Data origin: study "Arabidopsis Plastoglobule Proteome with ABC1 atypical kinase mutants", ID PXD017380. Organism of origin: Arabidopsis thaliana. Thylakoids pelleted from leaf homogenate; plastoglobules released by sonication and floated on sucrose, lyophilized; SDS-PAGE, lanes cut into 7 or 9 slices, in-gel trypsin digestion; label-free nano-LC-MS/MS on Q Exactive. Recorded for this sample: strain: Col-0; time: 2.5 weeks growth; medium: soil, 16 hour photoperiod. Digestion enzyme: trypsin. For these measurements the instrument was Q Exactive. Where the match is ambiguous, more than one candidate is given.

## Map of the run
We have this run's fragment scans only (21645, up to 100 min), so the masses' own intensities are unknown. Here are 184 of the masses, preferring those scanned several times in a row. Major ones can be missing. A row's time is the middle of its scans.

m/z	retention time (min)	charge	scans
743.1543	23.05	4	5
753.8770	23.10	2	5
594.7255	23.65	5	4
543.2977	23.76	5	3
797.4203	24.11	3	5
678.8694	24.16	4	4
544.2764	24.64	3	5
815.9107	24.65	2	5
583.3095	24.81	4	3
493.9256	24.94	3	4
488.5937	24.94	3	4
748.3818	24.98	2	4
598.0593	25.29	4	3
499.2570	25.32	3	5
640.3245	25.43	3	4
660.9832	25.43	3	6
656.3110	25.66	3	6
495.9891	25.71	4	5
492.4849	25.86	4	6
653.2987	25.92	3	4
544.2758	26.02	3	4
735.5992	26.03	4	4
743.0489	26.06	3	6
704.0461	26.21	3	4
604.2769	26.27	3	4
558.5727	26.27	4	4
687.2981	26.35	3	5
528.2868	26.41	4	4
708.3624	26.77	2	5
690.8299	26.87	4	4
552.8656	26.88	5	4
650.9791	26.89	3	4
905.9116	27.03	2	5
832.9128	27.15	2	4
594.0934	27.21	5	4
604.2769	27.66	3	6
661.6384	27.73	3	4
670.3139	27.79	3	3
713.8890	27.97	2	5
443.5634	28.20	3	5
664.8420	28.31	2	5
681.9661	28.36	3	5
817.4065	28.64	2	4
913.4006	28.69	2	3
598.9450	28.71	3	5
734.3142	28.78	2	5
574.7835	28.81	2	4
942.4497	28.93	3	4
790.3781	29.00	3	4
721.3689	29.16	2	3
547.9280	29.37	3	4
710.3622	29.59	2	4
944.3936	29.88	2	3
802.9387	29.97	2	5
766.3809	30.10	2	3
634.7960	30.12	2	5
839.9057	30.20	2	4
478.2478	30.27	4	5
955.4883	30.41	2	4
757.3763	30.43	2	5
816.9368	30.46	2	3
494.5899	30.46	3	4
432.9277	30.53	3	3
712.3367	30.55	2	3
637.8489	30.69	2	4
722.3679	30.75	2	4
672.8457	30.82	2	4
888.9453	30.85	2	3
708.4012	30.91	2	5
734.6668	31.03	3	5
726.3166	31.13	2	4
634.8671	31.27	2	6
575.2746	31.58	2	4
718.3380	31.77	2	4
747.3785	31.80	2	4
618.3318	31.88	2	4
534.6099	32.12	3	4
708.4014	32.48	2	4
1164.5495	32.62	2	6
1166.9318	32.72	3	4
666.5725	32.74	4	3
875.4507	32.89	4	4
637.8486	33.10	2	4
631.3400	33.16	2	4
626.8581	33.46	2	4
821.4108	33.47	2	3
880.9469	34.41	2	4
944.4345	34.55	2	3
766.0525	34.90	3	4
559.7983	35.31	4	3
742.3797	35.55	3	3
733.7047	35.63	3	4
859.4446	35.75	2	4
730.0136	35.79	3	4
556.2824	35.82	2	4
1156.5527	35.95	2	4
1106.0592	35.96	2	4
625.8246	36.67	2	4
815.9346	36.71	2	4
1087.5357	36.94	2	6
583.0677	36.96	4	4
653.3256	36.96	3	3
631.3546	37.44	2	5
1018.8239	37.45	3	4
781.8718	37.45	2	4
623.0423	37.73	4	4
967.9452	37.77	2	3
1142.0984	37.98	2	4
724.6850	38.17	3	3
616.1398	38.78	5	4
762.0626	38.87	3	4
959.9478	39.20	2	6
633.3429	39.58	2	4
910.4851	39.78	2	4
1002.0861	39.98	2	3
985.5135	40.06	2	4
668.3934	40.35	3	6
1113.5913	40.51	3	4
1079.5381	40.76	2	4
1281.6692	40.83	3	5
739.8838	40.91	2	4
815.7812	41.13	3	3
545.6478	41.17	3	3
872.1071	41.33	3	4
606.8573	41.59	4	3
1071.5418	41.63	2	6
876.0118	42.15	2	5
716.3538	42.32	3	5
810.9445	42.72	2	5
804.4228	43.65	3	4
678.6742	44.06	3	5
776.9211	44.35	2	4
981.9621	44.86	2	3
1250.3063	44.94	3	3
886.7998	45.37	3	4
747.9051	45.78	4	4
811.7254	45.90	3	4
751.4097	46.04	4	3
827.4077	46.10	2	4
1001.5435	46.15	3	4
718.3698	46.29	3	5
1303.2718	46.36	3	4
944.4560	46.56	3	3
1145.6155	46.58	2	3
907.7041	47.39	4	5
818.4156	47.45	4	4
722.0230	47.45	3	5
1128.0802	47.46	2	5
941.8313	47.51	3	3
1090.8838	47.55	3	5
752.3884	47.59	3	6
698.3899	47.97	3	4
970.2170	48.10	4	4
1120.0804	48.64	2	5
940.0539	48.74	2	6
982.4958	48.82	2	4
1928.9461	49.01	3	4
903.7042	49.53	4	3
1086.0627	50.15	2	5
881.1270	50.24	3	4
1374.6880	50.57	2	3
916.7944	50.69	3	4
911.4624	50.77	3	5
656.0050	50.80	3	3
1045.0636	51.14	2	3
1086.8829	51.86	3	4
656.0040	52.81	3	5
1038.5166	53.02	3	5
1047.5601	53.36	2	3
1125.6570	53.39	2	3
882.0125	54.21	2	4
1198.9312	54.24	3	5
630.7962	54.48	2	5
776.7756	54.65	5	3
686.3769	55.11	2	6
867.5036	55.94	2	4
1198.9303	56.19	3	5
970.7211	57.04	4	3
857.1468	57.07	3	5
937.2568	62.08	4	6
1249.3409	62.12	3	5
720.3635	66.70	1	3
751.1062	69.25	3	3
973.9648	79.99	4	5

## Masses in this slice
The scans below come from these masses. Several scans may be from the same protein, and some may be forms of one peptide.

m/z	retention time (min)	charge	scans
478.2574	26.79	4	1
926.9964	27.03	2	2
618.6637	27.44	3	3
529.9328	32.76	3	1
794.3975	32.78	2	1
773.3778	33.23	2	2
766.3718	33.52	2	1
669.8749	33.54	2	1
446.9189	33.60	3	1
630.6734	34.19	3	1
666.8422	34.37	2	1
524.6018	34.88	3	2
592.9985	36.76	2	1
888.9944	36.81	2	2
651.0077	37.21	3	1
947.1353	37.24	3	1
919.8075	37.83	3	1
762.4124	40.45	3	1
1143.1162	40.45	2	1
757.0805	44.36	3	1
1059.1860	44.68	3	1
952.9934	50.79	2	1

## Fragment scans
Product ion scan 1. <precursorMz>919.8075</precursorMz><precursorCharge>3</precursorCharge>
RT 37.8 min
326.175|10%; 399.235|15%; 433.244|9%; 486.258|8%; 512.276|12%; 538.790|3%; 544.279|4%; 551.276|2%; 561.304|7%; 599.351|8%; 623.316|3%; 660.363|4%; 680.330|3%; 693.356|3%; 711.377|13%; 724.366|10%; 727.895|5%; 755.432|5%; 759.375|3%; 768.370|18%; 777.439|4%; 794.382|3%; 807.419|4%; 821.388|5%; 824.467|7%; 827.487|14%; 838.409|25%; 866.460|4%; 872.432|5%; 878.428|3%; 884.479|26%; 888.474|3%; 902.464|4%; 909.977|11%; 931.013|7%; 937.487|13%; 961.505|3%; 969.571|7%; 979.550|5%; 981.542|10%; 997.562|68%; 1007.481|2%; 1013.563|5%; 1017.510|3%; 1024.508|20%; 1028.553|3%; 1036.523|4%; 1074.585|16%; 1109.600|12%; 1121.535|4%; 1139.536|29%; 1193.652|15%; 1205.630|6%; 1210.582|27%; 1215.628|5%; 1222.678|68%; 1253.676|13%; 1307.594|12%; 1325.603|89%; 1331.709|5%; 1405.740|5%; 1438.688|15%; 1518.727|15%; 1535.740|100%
Match: DGLLIKDELPQPIDADSVNYQTANK [99%]
Interpreted peaks: PID internal = 326.175 | y4 = 433.244 | IKDE internal = 486.258 | y5-17 = 544.279 | y5 = 561.304 | b12^2 = 660.363 | y6 = 724.366 | b7 = 755.432 | y14-18^2 = 759.375 | y14^2 = 768.370 | y7-17 = 821.388 | y7 = 838.409 | b8-18 = 866.460 | b8 = 884.479 | b17-17^2 = 902.464 | y8 = 937.487 | a9 = 969.571 | b9-18 = 979.550 | b9 = 997.562 | y9-17 = 1007.481 | y9 = 1024.508 | y10-18 = 1121.535 | y10 = 1139.536 | b11-17 = 1205.630 | y11 = 1210.582 | b11 = 1222.678 | y12-18 = 1307.594 | y12 = 1325.603 | y13 = 1438.688 | y14-17 = 1518.727 | y14 = 1535.740

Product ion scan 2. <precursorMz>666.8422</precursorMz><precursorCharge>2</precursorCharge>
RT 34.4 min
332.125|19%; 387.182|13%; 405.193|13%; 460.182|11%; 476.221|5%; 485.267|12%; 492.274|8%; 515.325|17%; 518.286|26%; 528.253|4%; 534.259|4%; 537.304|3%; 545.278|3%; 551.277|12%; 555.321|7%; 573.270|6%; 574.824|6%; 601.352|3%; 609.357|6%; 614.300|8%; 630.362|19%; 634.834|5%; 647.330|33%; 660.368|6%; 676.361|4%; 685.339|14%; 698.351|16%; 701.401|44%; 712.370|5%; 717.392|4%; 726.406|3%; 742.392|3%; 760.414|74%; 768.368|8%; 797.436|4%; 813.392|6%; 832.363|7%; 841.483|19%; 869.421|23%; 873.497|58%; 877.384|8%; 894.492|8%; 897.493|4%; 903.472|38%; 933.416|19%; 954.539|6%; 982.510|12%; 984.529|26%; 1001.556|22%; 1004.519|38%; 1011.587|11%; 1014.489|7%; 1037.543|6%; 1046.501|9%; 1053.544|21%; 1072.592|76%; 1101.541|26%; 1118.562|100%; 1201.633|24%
Match: MEAQILELEEK [99%]
Interpreted peaks: b3 = 332.125 | y3-18 = 387.182 | y3 = 405.193 | b4 = 460.182 | y8-18^2 = 492.274 | y4 = 518.286 | a5 = 545.278 | b5 = 573.270 | y5 = 647.330 | y6-18 = 742.392 | y6 = 760.414 | y7 = 873.497 | y8-17 = 984.529 | y8 = 1001.556 | y9 = 1072.592 | y10 = 1201.633

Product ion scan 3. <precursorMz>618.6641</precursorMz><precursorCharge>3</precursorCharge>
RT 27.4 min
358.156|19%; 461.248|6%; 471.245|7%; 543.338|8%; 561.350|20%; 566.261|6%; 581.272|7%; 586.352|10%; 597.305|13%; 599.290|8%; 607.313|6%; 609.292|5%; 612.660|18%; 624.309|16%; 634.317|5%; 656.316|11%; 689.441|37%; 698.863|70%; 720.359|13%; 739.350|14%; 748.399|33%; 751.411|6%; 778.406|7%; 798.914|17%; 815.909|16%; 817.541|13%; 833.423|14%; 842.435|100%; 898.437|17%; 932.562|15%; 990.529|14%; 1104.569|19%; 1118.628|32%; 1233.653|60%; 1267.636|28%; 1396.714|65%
Match: AVSTVYN[Deamidated]GEDKPGFLKK [99%]
Interpreted peaks: p-18^3 = 612.660 | y6 = 689.441 | y12^2 = 698.863 | y13^2 = 748.399 | y14^2 = 798.914 | y7 = 817.541 | y15-18^2 = 833.423 | y15^2 = 842.435 | y8 = 932.562 | y10 = 1118.628 | y11 = 1233.653 | y12 = 1396.714

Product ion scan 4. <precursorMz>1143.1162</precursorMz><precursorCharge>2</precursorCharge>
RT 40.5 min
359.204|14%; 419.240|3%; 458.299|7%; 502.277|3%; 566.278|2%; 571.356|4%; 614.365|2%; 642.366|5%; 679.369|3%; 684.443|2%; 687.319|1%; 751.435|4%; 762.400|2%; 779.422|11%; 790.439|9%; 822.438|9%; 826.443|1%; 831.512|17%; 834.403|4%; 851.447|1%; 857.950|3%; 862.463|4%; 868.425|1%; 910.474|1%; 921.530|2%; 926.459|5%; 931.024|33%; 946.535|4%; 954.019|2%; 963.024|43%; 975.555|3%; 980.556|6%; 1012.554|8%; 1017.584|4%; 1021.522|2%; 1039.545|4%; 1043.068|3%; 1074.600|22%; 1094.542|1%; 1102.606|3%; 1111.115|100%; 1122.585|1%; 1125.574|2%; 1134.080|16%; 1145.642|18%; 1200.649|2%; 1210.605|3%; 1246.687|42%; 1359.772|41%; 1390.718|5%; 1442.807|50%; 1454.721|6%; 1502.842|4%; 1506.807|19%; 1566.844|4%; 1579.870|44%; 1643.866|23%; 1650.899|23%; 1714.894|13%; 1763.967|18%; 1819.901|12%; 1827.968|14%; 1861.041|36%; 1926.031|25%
Match: FNVPLAHM[Oxidation]ITAGADFIIVPSR [99%]
Interpreted peaks: y3 = 359.204 | PLAH internal = 419.240 | PLAHM[Oxidation] internal = 566.278 | y5 = 571.356 | a6 = 614.365 | b6 = 642.366 | y6 = 684.443 | b7-17 = 762.400 | b7 = 779.422 | y15-64^2 = 790.439 | y15^2 = 822.438 | y7 = 831.512 | b16^2 = 857.950 | b8-64 = 862.463 | b8 = 926.459 | y18-64^2 = 931.024 | y8 = 946.535 | y18-18^2 = 954.019 | y18^2 = 963.024 | b19^2 = 1012.554 | y9 = 1017.584 | b9-18 = 1021.522 | b9 = 1039.545 | y10 = 1074.600 | p-64^2 = 1111.115 | b10-18 = 1122.585 | y11 = 1145.642 | y12 = 1246.687 | y13 = 1359.772 | b14-64 = 1390.718 | y14-64 = 1442.807 | b14 = 1454.721 | y14 = 1506.807 | y15-64 = 1579.870 | y15 = 1643.866 | y16-64 = 1650.899 | b17-64 = 1763.967 | b17 = 1827.968 | y18-64 = 1861.041

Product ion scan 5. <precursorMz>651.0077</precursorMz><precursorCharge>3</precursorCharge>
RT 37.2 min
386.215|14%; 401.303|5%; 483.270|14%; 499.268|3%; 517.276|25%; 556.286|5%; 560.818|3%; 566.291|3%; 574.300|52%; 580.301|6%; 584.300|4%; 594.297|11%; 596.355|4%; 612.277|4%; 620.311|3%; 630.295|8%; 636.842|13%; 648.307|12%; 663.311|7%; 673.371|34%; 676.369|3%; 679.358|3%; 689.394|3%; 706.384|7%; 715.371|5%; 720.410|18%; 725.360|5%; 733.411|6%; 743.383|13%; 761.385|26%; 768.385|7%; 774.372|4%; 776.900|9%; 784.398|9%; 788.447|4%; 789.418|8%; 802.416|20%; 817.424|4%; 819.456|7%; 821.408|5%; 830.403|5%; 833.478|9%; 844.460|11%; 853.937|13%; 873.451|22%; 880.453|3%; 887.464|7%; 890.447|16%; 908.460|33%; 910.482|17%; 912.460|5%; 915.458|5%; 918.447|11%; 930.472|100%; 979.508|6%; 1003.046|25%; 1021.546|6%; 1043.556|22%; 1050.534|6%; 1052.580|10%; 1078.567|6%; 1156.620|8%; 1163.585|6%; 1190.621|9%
Match: EKGM[Oxidation]SVIFIGAEVGPWSK [99%]
Interpreted peaks: y4-18 = 499.268 | y4 = 517.276 | y5-18 = 556.286 | b11-18^2 = 566.291 | y5 = 574.300 | a6 = 620.311 | b6-18 = 630.295 | b6 = 648.307 | y6 = 673.371 | b7-18 = 743.383 | b7 = 761.385 | y7-18 = 784.398 | y7 = 802.416 | b8-64 = 844.460 | y8 = 873.451 | b8-18 = 890.447 | b8 = 908.460 | y9-18 = 912.460 | y9 = 930.472 | b9 = 1021.546 | y10 = 1043.556 | b10 = 1078.567 | y11 = 1190.621

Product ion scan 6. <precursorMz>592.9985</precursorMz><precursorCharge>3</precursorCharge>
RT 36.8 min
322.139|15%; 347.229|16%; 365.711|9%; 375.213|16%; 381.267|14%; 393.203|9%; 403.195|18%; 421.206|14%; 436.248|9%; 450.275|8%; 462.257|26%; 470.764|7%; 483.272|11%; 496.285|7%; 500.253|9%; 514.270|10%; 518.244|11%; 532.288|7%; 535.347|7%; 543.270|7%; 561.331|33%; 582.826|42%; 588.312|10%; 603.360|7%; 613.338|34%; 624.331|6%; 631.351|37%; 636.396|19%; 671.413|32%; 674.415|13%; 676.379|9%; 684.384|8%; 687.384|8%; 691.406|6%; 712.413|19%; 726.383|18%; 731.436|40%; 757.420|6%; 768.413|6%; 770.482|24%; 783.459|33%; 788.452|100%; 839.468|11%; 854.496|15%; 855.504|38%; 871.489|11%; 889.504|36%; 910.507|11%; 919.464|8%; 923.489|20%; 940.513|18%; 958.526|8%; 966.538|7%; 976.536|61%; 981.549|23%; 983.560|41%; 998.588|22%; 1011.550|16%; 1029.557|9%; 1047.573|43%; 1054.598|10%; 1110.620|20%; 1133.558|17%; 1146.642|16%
Match: YGTVPIVASTGGLVDTVK [99%]
Interpreted peaks: b3 = 322.139 | y3 = 347.229 | b4-18 = 403.195 | b4 = 421.206 | y9-18^2 = 436.248 | y4 = 462.257 | b5-18 = 500.253 | y5 = 561.331 | b6-18 = 613.338 | b6 = 631.351 | y6 = 674.415 | b7-18 = 712.413 | y7 = 731.436 | b8-18 = 783.459 | y8 = 788.452 | y9-18 = 871.489 | y9 = 889.504 | y10-18 = 958.526 | y10 = 976.536 | y11-18 = 1029.557 | y11 = 1047.573 | y12 = 1146.642

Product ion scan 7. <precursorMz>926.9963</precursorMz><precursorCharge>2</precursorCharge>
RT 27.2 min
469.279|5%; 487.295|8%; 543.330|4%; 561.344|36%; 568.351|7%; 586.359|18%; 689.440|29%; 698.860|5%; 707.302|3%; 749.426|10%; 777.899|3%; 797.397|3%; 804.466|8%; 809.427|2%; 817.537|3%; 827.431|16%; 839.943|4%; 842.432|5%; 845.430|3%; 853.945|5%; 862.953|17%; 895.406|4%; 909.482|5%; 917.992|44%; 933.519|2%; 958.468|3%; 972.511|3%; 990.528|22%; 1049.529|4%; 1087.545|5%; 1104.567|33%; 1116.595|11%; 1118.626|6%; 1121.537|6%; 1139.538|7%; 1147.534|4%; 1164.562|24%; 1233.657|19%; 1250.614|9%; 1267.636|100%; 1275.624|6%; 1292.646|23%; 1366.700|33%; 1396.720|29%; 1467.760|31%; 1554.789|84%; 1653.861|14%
Match: KAVSTVYNGEDKPGFLK [99%]
Interpreted peaks: b5-18 = 469.279 | b5 = 487.295 | y5 = 561.344 | b6-18 = 568.351 | b6 = 586.359 | y6 = 689.440 | b7 = 749.426 | y14^2 = 777.899 | b15^2 = 797.397 | y7 = 804.466 | y15^2 = 827.431 | b16-17^2 = 845.430 | b16^2 = 853.945 | y16^2 = 862.953 | p-18^2 = 917.992 | y8 = 933.519 | y9-18 = 972.511 | y9 = 990.528 | b10 = 1049.529 | y10-17 = 1087.545 | y10 = 1104.567 | b11-17 = 1147.534 | b11 = 1164.562 | y11-17 = 1250.614 | y11 = 1267.636 | b12-17 = 1275.624 | b12 = 1292.646 | y12 = 1366.700 | y13 = 1467.760 | y14 = 1554.789 | y15 = 1653.861

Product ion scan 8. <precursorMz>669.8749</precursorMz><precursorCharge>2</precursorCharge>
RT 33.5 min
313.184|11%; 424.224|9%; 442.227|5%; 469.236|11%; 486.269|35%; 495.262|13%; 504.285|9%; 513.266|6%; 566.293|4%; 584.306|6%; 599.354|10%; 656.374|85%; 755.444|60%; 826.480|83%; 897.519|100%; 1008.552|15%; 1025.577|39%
Match: EALQAAVGLPVDR [99%]
Interpreted peaks: b4-18 = 424.224 | b4 = 442.227 | y4 = 486.269 | b5-18 = 495.262 | y10-18^2 = 504.285 | b5 = 513.266 | b6-18 = 566.293 | b6 = 584.306 | y5 = 599.354 | y6 = 656.374 | y7 = 755.444 | y8 = 826.480 | y9 = 897.519 | y10-17 = 1008.552 | y10 = 1025.577

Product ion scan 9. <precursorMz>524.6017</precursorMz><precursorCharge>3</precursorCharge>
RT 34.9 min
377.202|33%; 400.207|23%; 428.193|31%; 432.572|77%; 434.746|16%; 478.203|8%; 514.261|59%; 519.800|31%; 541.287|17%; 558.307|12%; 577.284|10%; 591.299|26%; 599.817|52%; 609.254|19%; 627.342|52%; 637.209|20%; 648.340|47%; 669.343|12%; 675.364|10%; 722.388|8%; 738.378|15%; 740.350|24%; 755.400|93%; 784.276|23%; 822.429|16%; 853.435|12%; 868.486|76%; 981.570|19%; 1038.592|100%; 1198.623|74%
Match: FEPC[Carbamidomethyl]GLIQLHAMR [99%]
Interpreted peaks: y3 = 377.202 | y7^2 = 434.746 | y4 = 514.261 | y9^2 = 519.800 | PC[Carbamidomethyl]GLI internal = 541.287 | y10-17^2 = 591.299 | y10^2 = 599.817 | y5 = 627.342 | y11^2 = 648.340 | PC[Carbamidomethyl]GLIQ internal = 669.343 | y6-17 = 738.378 | y6 = 755.400 | y7 = 868.486 | y8 = 981.570 | y9 = 1038.592 | y10 = 1198.623

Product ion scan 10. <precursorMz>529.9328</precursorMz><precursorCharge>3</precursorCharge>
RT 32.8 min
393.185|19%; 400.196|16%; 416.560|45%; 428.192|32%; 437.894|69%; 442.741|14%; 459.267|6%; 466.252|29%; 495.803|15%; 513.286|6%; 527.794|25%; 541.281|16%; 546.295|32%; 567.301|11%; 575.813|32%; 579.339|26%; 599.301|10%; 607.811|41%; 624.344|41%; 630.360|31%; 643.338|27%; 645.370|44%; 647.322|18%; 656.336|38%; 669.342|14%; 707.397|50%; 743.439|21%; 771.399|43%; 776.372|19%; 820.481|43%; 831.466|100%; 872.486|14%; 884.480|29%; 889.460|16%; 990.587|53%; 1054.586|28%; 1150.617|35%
Relative to scan 9, the neutral mass is about 15.99 Da heavier. Moved by the same mass, divided by the ion's charge: that scan's y5 to 643.338, y6 to 771.399, y7 to 884.480, y7^2 to 442.741, y9 to 1054.586.
Match: FEPC[Carbamidomethyl]GLIQLHAM[Oxidation]R [99%]
Interpreted peaks: y3 = 393.185 | y11^3 = 437.894 | y7^2 = 442.741 | y4-64 = 466.252 | y9^2 = 527.794 | PC[Carbamidomethyl]GLI internal = 541.281 | y10-64^2 = 575.813 | y5-64 = 579.339 | y10-17^2 = 599.301 | y10^2 = 607.811 | y5 = 643.338 | y11^2 = 656.336 | PC[Carbamidomethyl]GLIQ internal = 669.342 | y6-64 = 707.397 | y6 = 771.399 | y7-64 = 820.481 | y7 = 884.480 | y9-64 = 990.587 | y9 = 1054.586 | y10-64 = 1150.617

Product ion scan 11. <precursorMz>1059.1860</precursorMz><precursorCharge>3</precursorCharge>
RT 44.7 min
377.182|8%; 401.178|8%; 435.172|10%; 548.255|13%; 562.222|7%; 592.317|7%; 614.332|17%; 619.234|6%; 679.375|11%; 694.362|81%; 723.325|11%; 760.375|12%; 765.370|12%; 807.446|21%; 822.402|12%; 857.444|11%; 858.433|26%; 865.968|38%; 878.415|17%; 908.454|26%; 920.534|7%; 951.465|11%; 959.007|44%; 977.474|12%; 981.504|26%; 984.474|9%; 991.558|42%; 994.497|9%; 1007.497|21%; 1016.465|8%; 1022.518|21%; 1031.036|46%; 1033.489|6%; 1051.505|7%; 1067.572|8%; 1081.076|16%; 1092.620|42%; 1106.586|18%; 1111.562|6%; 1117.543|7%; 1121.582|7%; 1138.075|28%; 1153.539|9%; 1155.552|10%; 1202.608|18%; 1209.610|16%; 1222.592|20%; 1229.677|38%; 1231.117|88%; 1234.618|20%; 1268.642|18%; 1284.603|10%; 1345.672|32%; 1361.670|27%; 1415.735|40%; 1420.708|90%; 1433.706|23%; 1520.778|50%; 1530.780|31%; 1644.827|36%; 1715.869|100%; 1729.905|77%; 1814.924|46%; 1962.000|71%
Match: YFSGPYGEDVVFVANDWHTALLPC[Propionamide]YLK [70%]
Interpreted peaks: PC[Propionamide]Y internal = 435.172 | LPC[Propionamide]Y internal = 548.255 | y5 = 694.362 | y6 = 807.446 | y14^2 = 858.433 | y7 = 920.534 | y16^2 = 981.504 | y8 = 991.558 | y17-17^2 = 1022.518 | y17^2 = 1031.036 | y9 = 1092.620 | y19^2 = 1138.075 | y20^2 = 1202.608 | y21-17^2 = 1222.592 | y10 = 1229.677 | y21^2 = 1231.117 | y12 = 1530.780 | y13 = 1644.827 | y14 = 1715.869 | y15 = 1814.924 | y16 = 1962.000

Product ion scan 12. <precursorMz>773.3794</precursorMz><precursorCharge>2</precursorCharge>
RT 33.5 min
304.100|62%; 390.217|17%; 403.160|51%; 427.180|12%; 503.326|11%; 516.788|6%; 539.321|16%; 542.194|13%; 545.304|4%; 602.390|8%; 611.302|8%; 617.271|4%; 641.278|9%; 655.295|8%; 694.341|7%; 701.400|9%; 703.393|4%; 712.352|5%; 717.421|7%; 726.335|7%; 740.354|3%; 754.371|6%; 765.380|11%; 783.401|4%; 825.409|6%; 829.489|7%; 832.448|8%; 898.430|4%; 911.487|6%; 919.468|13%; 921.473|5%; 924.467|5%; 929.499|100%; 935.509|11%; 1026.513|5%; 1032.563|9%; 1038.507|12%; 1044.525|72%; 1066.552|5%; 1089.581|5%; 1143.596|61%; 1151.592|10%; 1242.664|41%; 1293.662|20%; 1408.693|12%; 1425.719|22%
Match: C[Carbamidomethyl]E[Methyl]VVDPDDVIATAK [90%]
Interpreted peaks: b2 = 304.100 | y5 = 503.326 | y6 = 602.390 | b5 = 617.271 | y7 = 717.421 | y8 = 832.448 | y9-18 = 911.487 | y9 = 929.499 | y10-18 = 1026.513 | y10 = 1044.525 | y11 = 1143.596 | y12 = 1242.664

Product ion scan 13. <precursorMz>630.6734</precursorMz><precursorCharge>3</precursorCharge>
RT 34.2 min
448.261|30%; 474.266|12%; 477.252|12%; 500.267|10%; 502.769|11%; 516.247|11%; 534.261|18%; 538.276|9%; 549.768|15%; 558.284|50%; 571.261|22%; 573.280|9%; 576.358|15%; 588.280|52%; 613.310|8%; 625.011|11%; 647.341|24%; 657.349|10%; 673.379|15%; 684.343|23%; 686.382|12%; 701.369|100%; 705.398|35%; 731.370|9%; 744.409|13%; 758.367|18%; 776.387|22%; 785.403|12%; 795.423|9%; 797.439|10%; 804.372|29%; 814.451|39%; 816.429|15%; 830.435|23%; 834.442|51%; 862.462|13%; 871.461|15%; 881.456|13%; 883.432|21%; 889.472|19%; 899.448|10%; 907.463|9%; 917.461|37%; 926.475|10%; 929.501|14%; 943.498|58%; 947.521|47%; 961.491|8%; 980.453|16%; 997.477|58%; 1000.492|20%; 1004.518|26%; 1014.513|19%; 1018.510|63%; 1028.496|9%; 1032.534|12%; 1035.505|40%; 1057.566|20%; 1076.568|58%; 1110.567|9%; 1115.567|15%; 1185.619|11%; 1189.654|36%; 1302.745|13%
Match: KMEAQILELEEKFPGK [99%]
Interpreted peaks: y4 = 448.261 | y8^2 = 474.266 | EEKF internal = 534.261 | b5-17 = 571.261 | y5 = 576.358 | b5 = 588.280 | p-17^3 = 625.011 | a6 = 673.379 | b6-17 = 684.343 | b6 = 701.369 | y6 = 705.398 | b13^2 = 795.423 | b7-17 = 797.439 | b7 = 814.451 | y7-18 = 816.429 | y7 = 834.442 | y15^2 = 881.456 | b8-17 = 926.475 | y8-18 = 929.501 | b8 = 943.498 | y8 = 947.521 | y9 = 1076.568 | b10 = 1185.619 | y10 = 1189.654 | y11 = 1302.745

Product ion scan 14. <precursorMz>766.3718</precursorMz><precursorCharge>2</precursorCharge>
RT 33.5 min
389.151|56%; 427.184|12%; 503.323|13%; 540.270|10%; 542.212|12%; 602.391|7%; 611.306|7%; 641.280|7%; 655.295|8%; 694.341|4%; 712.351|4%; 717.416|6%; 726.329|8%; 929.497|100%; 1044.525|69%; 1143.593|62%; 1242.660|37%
Relative to scan 12, this peptide measures about 14.02 Da lighter. Shared peaks include that scan's y5, y6, y7, y9, y10, y11 and y12.
Match: C[Carbamidomethyl]EVVDPDDVIATAK [99%]
Interpreted peaks: b3 = 389.151 | VDPD internal = 427.184 | y5 = 503.323 | PDDVI internal = 540.270 | y6 = 602.391 | PDDVIA internal = 611.306 | y7 = 717.416 | y9 = 929.497 | y10 = 1044.525 | y11 = 1143.593 | y12 = 1242.660

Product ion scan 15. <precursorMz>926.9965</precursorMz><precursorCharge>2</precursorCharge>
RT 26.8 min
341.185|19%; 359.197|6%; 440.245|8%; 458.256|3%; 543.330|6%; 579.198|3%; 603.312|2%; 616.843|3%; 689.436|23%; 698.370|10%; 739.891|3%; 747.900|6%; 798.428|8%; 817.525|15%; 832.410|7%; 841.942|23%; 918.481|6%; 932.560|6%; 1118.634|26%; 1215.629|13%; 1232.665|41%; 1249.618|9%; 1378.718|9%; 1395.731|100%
Relative to scan 3, the neutral mass is about 0.99 Da lighter. The peaks in common include that scan's y6, y7, y8 and y10. Moved by the same mass, divided by the ion's charge: scan 3's y11 to 1232.665, y12 to 1395.731, y12^2 to 698.370, y13^2 to 747.900, y14^2 to 798.428.
Match: AVSTVYNGEDKPGFLKK [99%]
Interpreted peaks: b4-18 = 341.185 | b4 = 359.197 | b5-18 = 440.245 | b5 = 458.256 | PGFLK internal = 543.330 | b6-18 = 603.312 | y11^2 = 616.843 | y6 = 689.436 | y12^2 = 698.370 | y13^2 = 747.900 | y14^2 = 798.428 | y7 = 817.525 | y15^2 = 841.942 | p-17^2 = 918.481 | y8 = 932.560 | y10 = 1118.634 | y11-17 = 1215.629 | y11 = 1232.665 | y12-17 = 1378.718 | y12 = 1395.731

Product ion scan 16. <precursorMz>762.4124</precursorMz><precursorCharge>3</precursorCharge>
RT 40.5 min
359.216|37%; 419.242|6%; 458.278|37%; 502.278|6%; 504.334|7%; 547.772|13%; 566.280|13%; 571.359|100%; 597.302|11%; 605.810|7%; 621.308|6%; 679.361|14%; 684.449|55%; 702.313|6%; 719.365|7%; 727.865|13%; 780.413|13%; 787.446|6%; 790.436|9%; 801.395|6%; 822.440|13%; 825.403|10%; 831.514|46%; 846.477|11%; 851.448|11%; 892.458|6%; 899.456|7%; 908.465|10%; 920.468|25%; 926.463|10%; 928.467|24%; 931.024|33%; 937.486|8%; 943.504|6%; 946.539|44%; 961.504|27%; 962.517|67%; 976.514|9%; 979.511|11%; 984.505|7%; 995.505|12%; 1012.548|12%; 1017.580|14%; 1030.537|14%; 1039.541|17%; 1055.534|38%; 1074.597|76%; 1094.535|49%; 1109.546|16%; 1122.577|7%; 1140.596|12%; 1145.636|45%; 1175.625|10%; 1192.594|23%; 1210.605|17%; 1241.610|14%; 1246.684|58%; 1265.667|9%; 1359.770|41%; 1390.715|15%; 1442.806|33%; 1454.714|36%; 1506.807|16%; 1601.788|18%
Same neutral mass as scan 4, in a different charge state and at about the same time. The peaks in common include that scan's y8, y9, y10, y11, y12, y13, y14 and y15^2.
Match: FNVPLAHM[Oxidation]ITAGADFIIVPSR [99%]
Interpreted peaks: PLAH internal = 419.242 | y4 = 458.278 | PLAHM[Oxidation] internal = 566.280 | y5 = 571.359 | PLAHM[Oxidation]I internal = 679.361 | y6 = 684.449 | b14^2 = 727.865 | y15-64^2 = 790.436 | b15^2 = 801.395 | y15^2 = 822.440 | y7 = 831.514 | b8 = 926.463 | y8 = 946.539 | b19^2 = 1012.548 | y9 = 1017.580 | b9 = 1039.541 | y10 = 1074.597 | b10-18 = 1122.577 | b10 = 1140.596 | y11 = 1145.636 | y12 = 1246.684 | y13 = 1359.770 | b14-64 = 1390.715 | y14-64 = 1442.806 | b14 = 1454.714 | y14 = 1506.807 | b15 = 1601.788

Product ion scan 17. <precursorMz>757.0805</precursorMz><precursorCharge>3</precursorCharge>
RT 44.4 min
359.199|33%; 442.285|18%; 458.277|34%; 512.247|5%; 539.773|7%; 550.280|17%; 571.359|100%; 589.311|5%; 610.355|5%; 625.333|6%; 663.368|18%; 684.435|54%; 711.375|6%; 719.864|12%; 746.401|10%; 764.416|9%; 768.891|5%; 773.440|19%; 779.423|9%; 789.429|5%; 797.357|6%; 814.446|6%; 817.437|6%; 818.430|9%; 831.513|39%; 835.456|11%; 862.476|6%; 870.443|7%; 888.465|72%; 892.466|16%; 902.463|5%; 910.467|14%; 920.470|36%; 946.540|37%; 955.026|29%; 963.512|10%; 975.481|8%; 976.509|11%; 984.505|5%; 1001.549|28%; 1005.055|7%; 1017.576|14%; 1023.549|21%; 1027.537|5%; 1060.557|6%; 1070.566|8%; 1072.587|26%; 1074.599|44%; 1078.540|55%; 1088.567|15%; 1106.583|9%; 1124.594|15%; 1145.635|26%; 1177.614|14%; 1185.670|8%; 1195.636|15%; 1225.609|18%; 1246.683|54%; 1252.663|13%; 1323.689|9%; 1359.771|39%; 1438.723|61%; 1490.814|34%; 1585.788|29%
Relative to scan 16, the neutral mass is about 16.00 Da lighter. Shared peaks include that scan's y5, y7, y8, y9, y10, y11, y12 and y13. Moved by the same mass, divided by the ion's charge: scan 16's b8 to 910.467, b9 to 1023.549, b10 to 1124.594, b14 to 1438.723, b14^2 to 719.864.
Match: FNVPLAHMITAGADFIIVPSR [99%]
Interpreted peaks: y4 = 458.277 | PLAHM internal = 550.280 | y5 = 571.359 | b11-18^2 = 589.311 | b6-17 = 625.333 | PLAHMI internal = 663.368 | b14^2 = 719.864 | b7 = 779.423 | y15^2 = 814.446 | y7 = 831.513 | b8 = 910.467 | y8 = 946.540 | y18^2 = 955.026 | y9 = 1017.576 | b9 = 1023.549 | y10 = 1074.599 | b10-18 = 1106.583 | b10 = 1124.594 | y11 = 1145.635 | b11-18 = 1177.614 | b11 = 1195.636 | y12 = 1246.683 | b12 = 1252.663 | b13 = 1323.689 | y13 = 1359.771 | b14 = 1438.723 | y14 = 1490.814 | b15 = 1585.788

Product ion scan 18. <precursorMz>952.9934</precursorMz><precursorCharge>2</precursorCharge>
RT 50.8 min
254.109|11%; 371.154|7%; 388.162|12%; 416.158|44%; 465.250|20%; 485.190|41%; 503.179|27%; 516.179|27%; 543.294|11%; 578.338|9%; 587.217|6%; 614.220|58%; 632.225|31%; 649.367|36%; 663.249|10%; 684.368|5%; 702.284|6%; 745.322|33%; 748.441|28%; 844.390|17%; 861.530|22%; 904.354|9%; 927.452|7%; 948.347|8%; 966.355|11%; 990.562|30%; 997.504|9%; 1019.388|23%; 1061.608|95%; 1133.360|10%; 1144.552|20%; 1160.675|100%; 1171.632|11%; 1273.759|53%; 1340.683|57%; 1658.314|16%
Match: FD[Dehydrated]GNSELVAELVALNGFK [80%]
Interpreted peaks: a4 = 388.162 | b4 = 416.158 | y4 = 465.250 | b5-18 = 485.190 | y5 = 578.338 | b6-18 = 614.220 | b6 = 632.225 | y6 = 649.367 | b7 = 745.322 | y7 = 748.441 | b8 = 844.390 | y8 = 861.530 | y9 = 990.562 | y10 = 1061.608 | y11 = 1160.675 | y12 = 1273.759

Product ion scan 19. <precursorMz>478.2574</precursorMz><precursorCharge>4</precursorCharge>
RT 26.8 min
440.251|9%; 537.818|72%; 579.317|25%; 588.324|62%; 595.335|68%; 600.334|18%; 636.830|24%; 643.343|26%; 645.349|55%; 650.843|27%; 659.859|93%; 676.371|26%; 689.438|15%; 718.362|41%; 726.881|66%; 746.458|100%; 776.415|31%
Match: AVSTVYNGEDKPGFLK[Carbamidomethyl]K [20%] / AVSTVYNGEDK[Carbamidomethyl]PGFLKK [15%]
Too few site-determining ions to place the modification firmly.
Interpreted peaks (best match): b5-18 = 440.251 | y10-18^2 = 579.317 | y10^2 = 588.324 | y11-17^2 = 636.830 | y11^2 = 645.349 | y12-17^2 = 718.362 | y12^2 = 726.881 | y6 = 746.458 | y13^2 = 776.415

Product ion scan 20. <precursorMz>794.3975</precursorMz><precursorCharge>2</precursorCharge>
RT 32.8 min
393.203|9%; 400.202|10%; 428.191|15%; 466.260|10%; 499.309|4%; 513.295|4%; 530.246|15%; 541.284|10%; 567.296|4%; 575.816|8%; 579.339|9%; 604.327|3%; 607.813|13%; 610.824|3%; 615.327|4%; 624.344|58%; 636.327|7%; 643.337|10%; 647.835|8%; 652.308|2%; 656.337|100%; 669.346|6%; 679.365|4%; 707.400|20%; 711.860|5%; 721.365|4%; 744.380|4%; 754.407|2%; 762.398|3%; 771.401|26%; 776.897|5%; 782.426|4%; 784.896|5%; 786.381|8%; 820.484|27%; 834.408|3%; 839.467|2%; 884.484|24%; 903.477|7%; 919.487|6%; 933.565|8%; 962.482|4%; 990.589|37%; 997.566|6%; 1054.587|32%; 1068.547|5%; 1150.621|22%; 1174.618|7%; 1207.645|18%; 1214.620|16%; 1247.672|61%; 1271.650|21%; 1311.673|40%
The same neutral mass as scan 10, in a different charge state and at about the same time. Recurring here: scan 10's y5, y6, y7, y9, y10^2 and y11^2.
Match: FEPC[Carbamidomethyl]GLIQLHAM[Oxidation]R [99%]
Interpreted peaks: PC[Carbamidomethyl]GLI internal = 541.284 | y10-64^2 = 575.816 | y5-64 = 579.339 | y10^2 = 607.813 | y11-64^2 = 624.344 | y5 = 643.337 | y11^2 = 656.337 | PC[Carbamidomethyl]GLIQ internal = 669.346 | y6-64 = 707.400 | y12-18^2 = 711.860 | p-64^2 = 762.398 | y6 = 771.401 | y7-64 = 820.484 | y7 = 884.484 | y8-64 = 933.565 | y9-64 = 990.589 | y8 = 997.566 | y9 = 1054.587 | y10-64 = 1150.621 | y10 = 1214.620 | y11-64 = 1247.672 | y11 = 1311.673

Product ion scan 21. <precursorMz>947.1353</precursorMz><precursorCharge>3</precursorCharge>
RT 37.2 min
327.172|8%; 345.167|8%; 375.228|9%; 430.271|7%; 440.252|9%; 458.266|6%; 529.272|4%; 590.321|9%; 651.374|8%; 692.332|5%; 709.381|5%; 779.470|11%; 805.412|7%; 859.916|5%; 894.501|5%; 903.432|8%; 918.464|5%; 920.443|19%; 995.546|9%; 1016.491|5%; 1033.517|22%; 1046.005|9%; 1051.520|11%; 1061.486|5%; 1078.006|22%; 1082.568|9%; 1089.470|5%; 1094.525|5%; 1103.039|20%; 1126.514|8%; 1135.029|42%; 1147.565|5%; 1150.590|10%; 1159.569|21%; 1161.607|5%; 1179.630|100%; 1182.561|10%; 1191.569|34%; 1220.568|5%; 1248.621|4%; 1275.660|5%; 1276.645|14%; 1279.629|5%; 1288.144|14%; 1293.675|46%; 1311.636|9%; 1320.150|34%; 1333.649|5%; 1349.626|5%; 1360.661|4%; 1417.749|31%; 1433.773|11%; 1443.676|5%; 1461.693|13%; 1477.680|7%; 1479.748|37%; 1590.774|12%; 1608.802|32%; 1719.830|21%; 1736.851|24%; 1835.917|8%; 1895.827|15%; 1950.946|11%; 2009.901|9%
Match: TVSGIINGM[Oxidation]DVQEWNPSTDKYIDIK [99%]
Interpreted peaks: b4-18 = 327.172 | y3 = 375.228 | a5 = 430.271 | b5-18 = 440.252 | b5 = 458.266 | y10^2 = 590.321 | y5 = 651.374 | PSTDKY internal = 692.332 | y6 = 779.470 | y14-18^2 = 859.916 | y7 = 894.501 | y15^2 = 918.464 | y8 = 995.546 | y18-64^2 = 1046.005 | y18^2 = 1078.006 | y9 = 1082.568 | y19-64^2 = 1103.039 | y19-17^2 = 1126.514 | y19^2 = 1135.029 | y20-64^2 = 1159.569 | y10-18 = 1161.607 | y10 = 1179.630 | y20-18^2 = 1182.561 | y20^2 = 1191.569 | y11-18 = 1275.660 | y22^2 = 1276.645 | y23-64^2 = 1288.144 | y11 = 1293.675 | y23-17^2 = 1311.636 | y23^2 = 1320.150 | b13 = 1360.661 | y12 = 1479.748 | y13-18 = 1590.774 | y13 = 1608.802 | y14-17 = 1719.830 | y14 = 1736.851 | y15 = 1835.917 | y16 = 1950.946

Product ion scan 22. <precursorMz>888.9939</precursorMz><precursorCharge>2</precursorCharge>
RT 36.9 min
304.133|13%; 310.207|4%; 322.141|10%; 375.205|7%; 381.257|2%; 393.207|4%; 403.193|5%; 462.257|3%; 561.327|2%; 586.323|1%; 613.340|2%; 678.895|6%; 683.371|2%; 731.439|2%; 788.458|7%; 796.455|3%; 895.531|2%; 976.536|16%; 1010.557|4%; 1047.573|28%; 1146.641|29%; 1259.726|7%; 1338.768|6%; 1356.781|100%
Same neutral mass as scan 6, in a different charge state and at about the same time. Recurring here: scan 6's b3, y4, y5, y7, y8, y10, y11 and y12.
Match: YGTVPIVASTGGLVDTVK [99%]
Interpreted peaks: b3-18 = 304.133 | b3 = 322.141 | y4 = 462.257 | y5 = 561.327 | b6-18 = 613.340 | y14^2 = 678.895 | y7 = 731.439 | y8 = 788.458 | y10 = 976.536 | y11 = 1047.573 | y12 = 1146.641 | y13 = 1259.726 | y14-18 = 1338.768 | y14 = 1356.781

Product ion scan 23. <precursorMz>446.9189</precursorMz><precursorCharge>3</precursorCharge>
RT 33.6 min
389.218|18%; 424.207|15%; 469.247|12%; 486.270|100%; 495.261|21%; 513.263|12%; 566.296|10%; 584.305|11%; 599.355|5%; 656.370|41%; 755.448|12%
The same neutral mass as scan 8, in a different charge state and at about the same time. Recurring here: that scan's b5, b6, y4, y5, y6 and y7.
Match: EALQAAVGLPVDR [99%]
Interpreted peaks: y3 = 389.218 | y4-17 = 469.247 | y4 = 486.270 | b5-18 = 495.261 | b5 = 513.263 | b6-18 = 566.296 | b6 = 584.305 | y5 = 599.355 | y6 = 656.370 | y7 = 755.448

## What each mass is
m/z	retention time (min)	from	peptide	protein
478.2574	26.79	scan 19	AVSTVYNGEDKPGFLK[Carbamidomethyl]K (only a guess)	STR4, if the peptide is right
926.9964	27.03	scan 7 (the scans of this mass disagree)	KAVSTVYNGEDKPGFLK	STR4
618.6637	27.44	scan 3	AVSTVYN[Deamidated]GEDKPGFLKK	STR4
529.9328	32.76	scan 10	FEPC[Carbamidomethyl]GLIQLHAM[Oxidation]R	GBSS1
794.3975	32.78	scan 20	FEPC[Carbamidomethyl]GLIQLHAM[Oxidation]R	GBSS1
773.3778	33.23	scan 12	C[Carbamidomethyl]E[Methyl]VVDPDDVIATAK	GBSS1
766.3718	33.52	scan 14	C[Carbamidomethyl]EVVDPDDVIATAK	GBSS1
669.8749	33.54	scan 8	EALQAAVGLPVDR	GBSS1
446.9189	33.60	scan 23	EALQAAVGLPVDR	GBSS1
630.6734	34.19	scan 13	KMEAQILELEEKFPGK	GBSS1
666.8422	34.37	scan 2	MEAQILELEEK	GBSS1
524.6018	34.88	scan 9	FEPC[Carbamidomethyl]GLIQLHAMR	GBSS1
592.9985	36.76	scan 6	YGTVPIVASTGGLVDTVK	GBSS1
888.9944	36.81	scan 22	YGTVPIVASTGGLVDTVK	GBSS1
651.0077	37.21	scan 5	EKGM[Oxidation]SVIFIGAEVGPWSK	GBSS1
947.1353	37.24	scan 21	TVSGIINGM[Oxidation]DVQEWNPSTDKYIDIK	GBSS1
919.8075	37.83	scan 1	DGLLIKDELPQPIDADSVNYQTANK	DPE1
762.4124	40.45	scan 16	FNVPLAHM[Oxidation]ITAGADFIIVPSR	GBSS1
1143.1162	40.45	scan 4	FNVPLAHM[Oxidation]ITAGADFIIVPSR	GBSS1
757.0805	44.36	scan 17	FNVPLAHMITAGADFIIVPSR	GBSS1
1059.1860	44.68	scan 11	YFSGPYGEDVVFVANDWHTALLPC[Propionamide]YLK (uncertain)	GBSS1, if the peptide is right
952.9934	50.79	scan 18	FD[Dehydrated]GNSELVAELVALNGFK (uncertain)	STR4, if the peptide is right

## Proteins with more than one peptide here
- Scans 2, 4, 5, 6, 8, 9, 10, 12, 13, 14, 16, 17, 20, 21, 22 and 23: 9 peptides of Granule-bound starch synthase 1, chloroplastic/amyloplastic (GBSS1, Q9MAQ0). These scans cover residues 81-98, 348-372, 387-399, 442-457, 464-515 and 530-543 of its 610 residues. Scan 11 may belong here too.
- Scans 3, 7 and 15: 2 peptides of Rhodanese-like domain-containing protein 4, chloroplastic (STR4, Q9M158). These scans cover residues 173-190 of its 466 residues. Scans 18 and 19 may belong here too.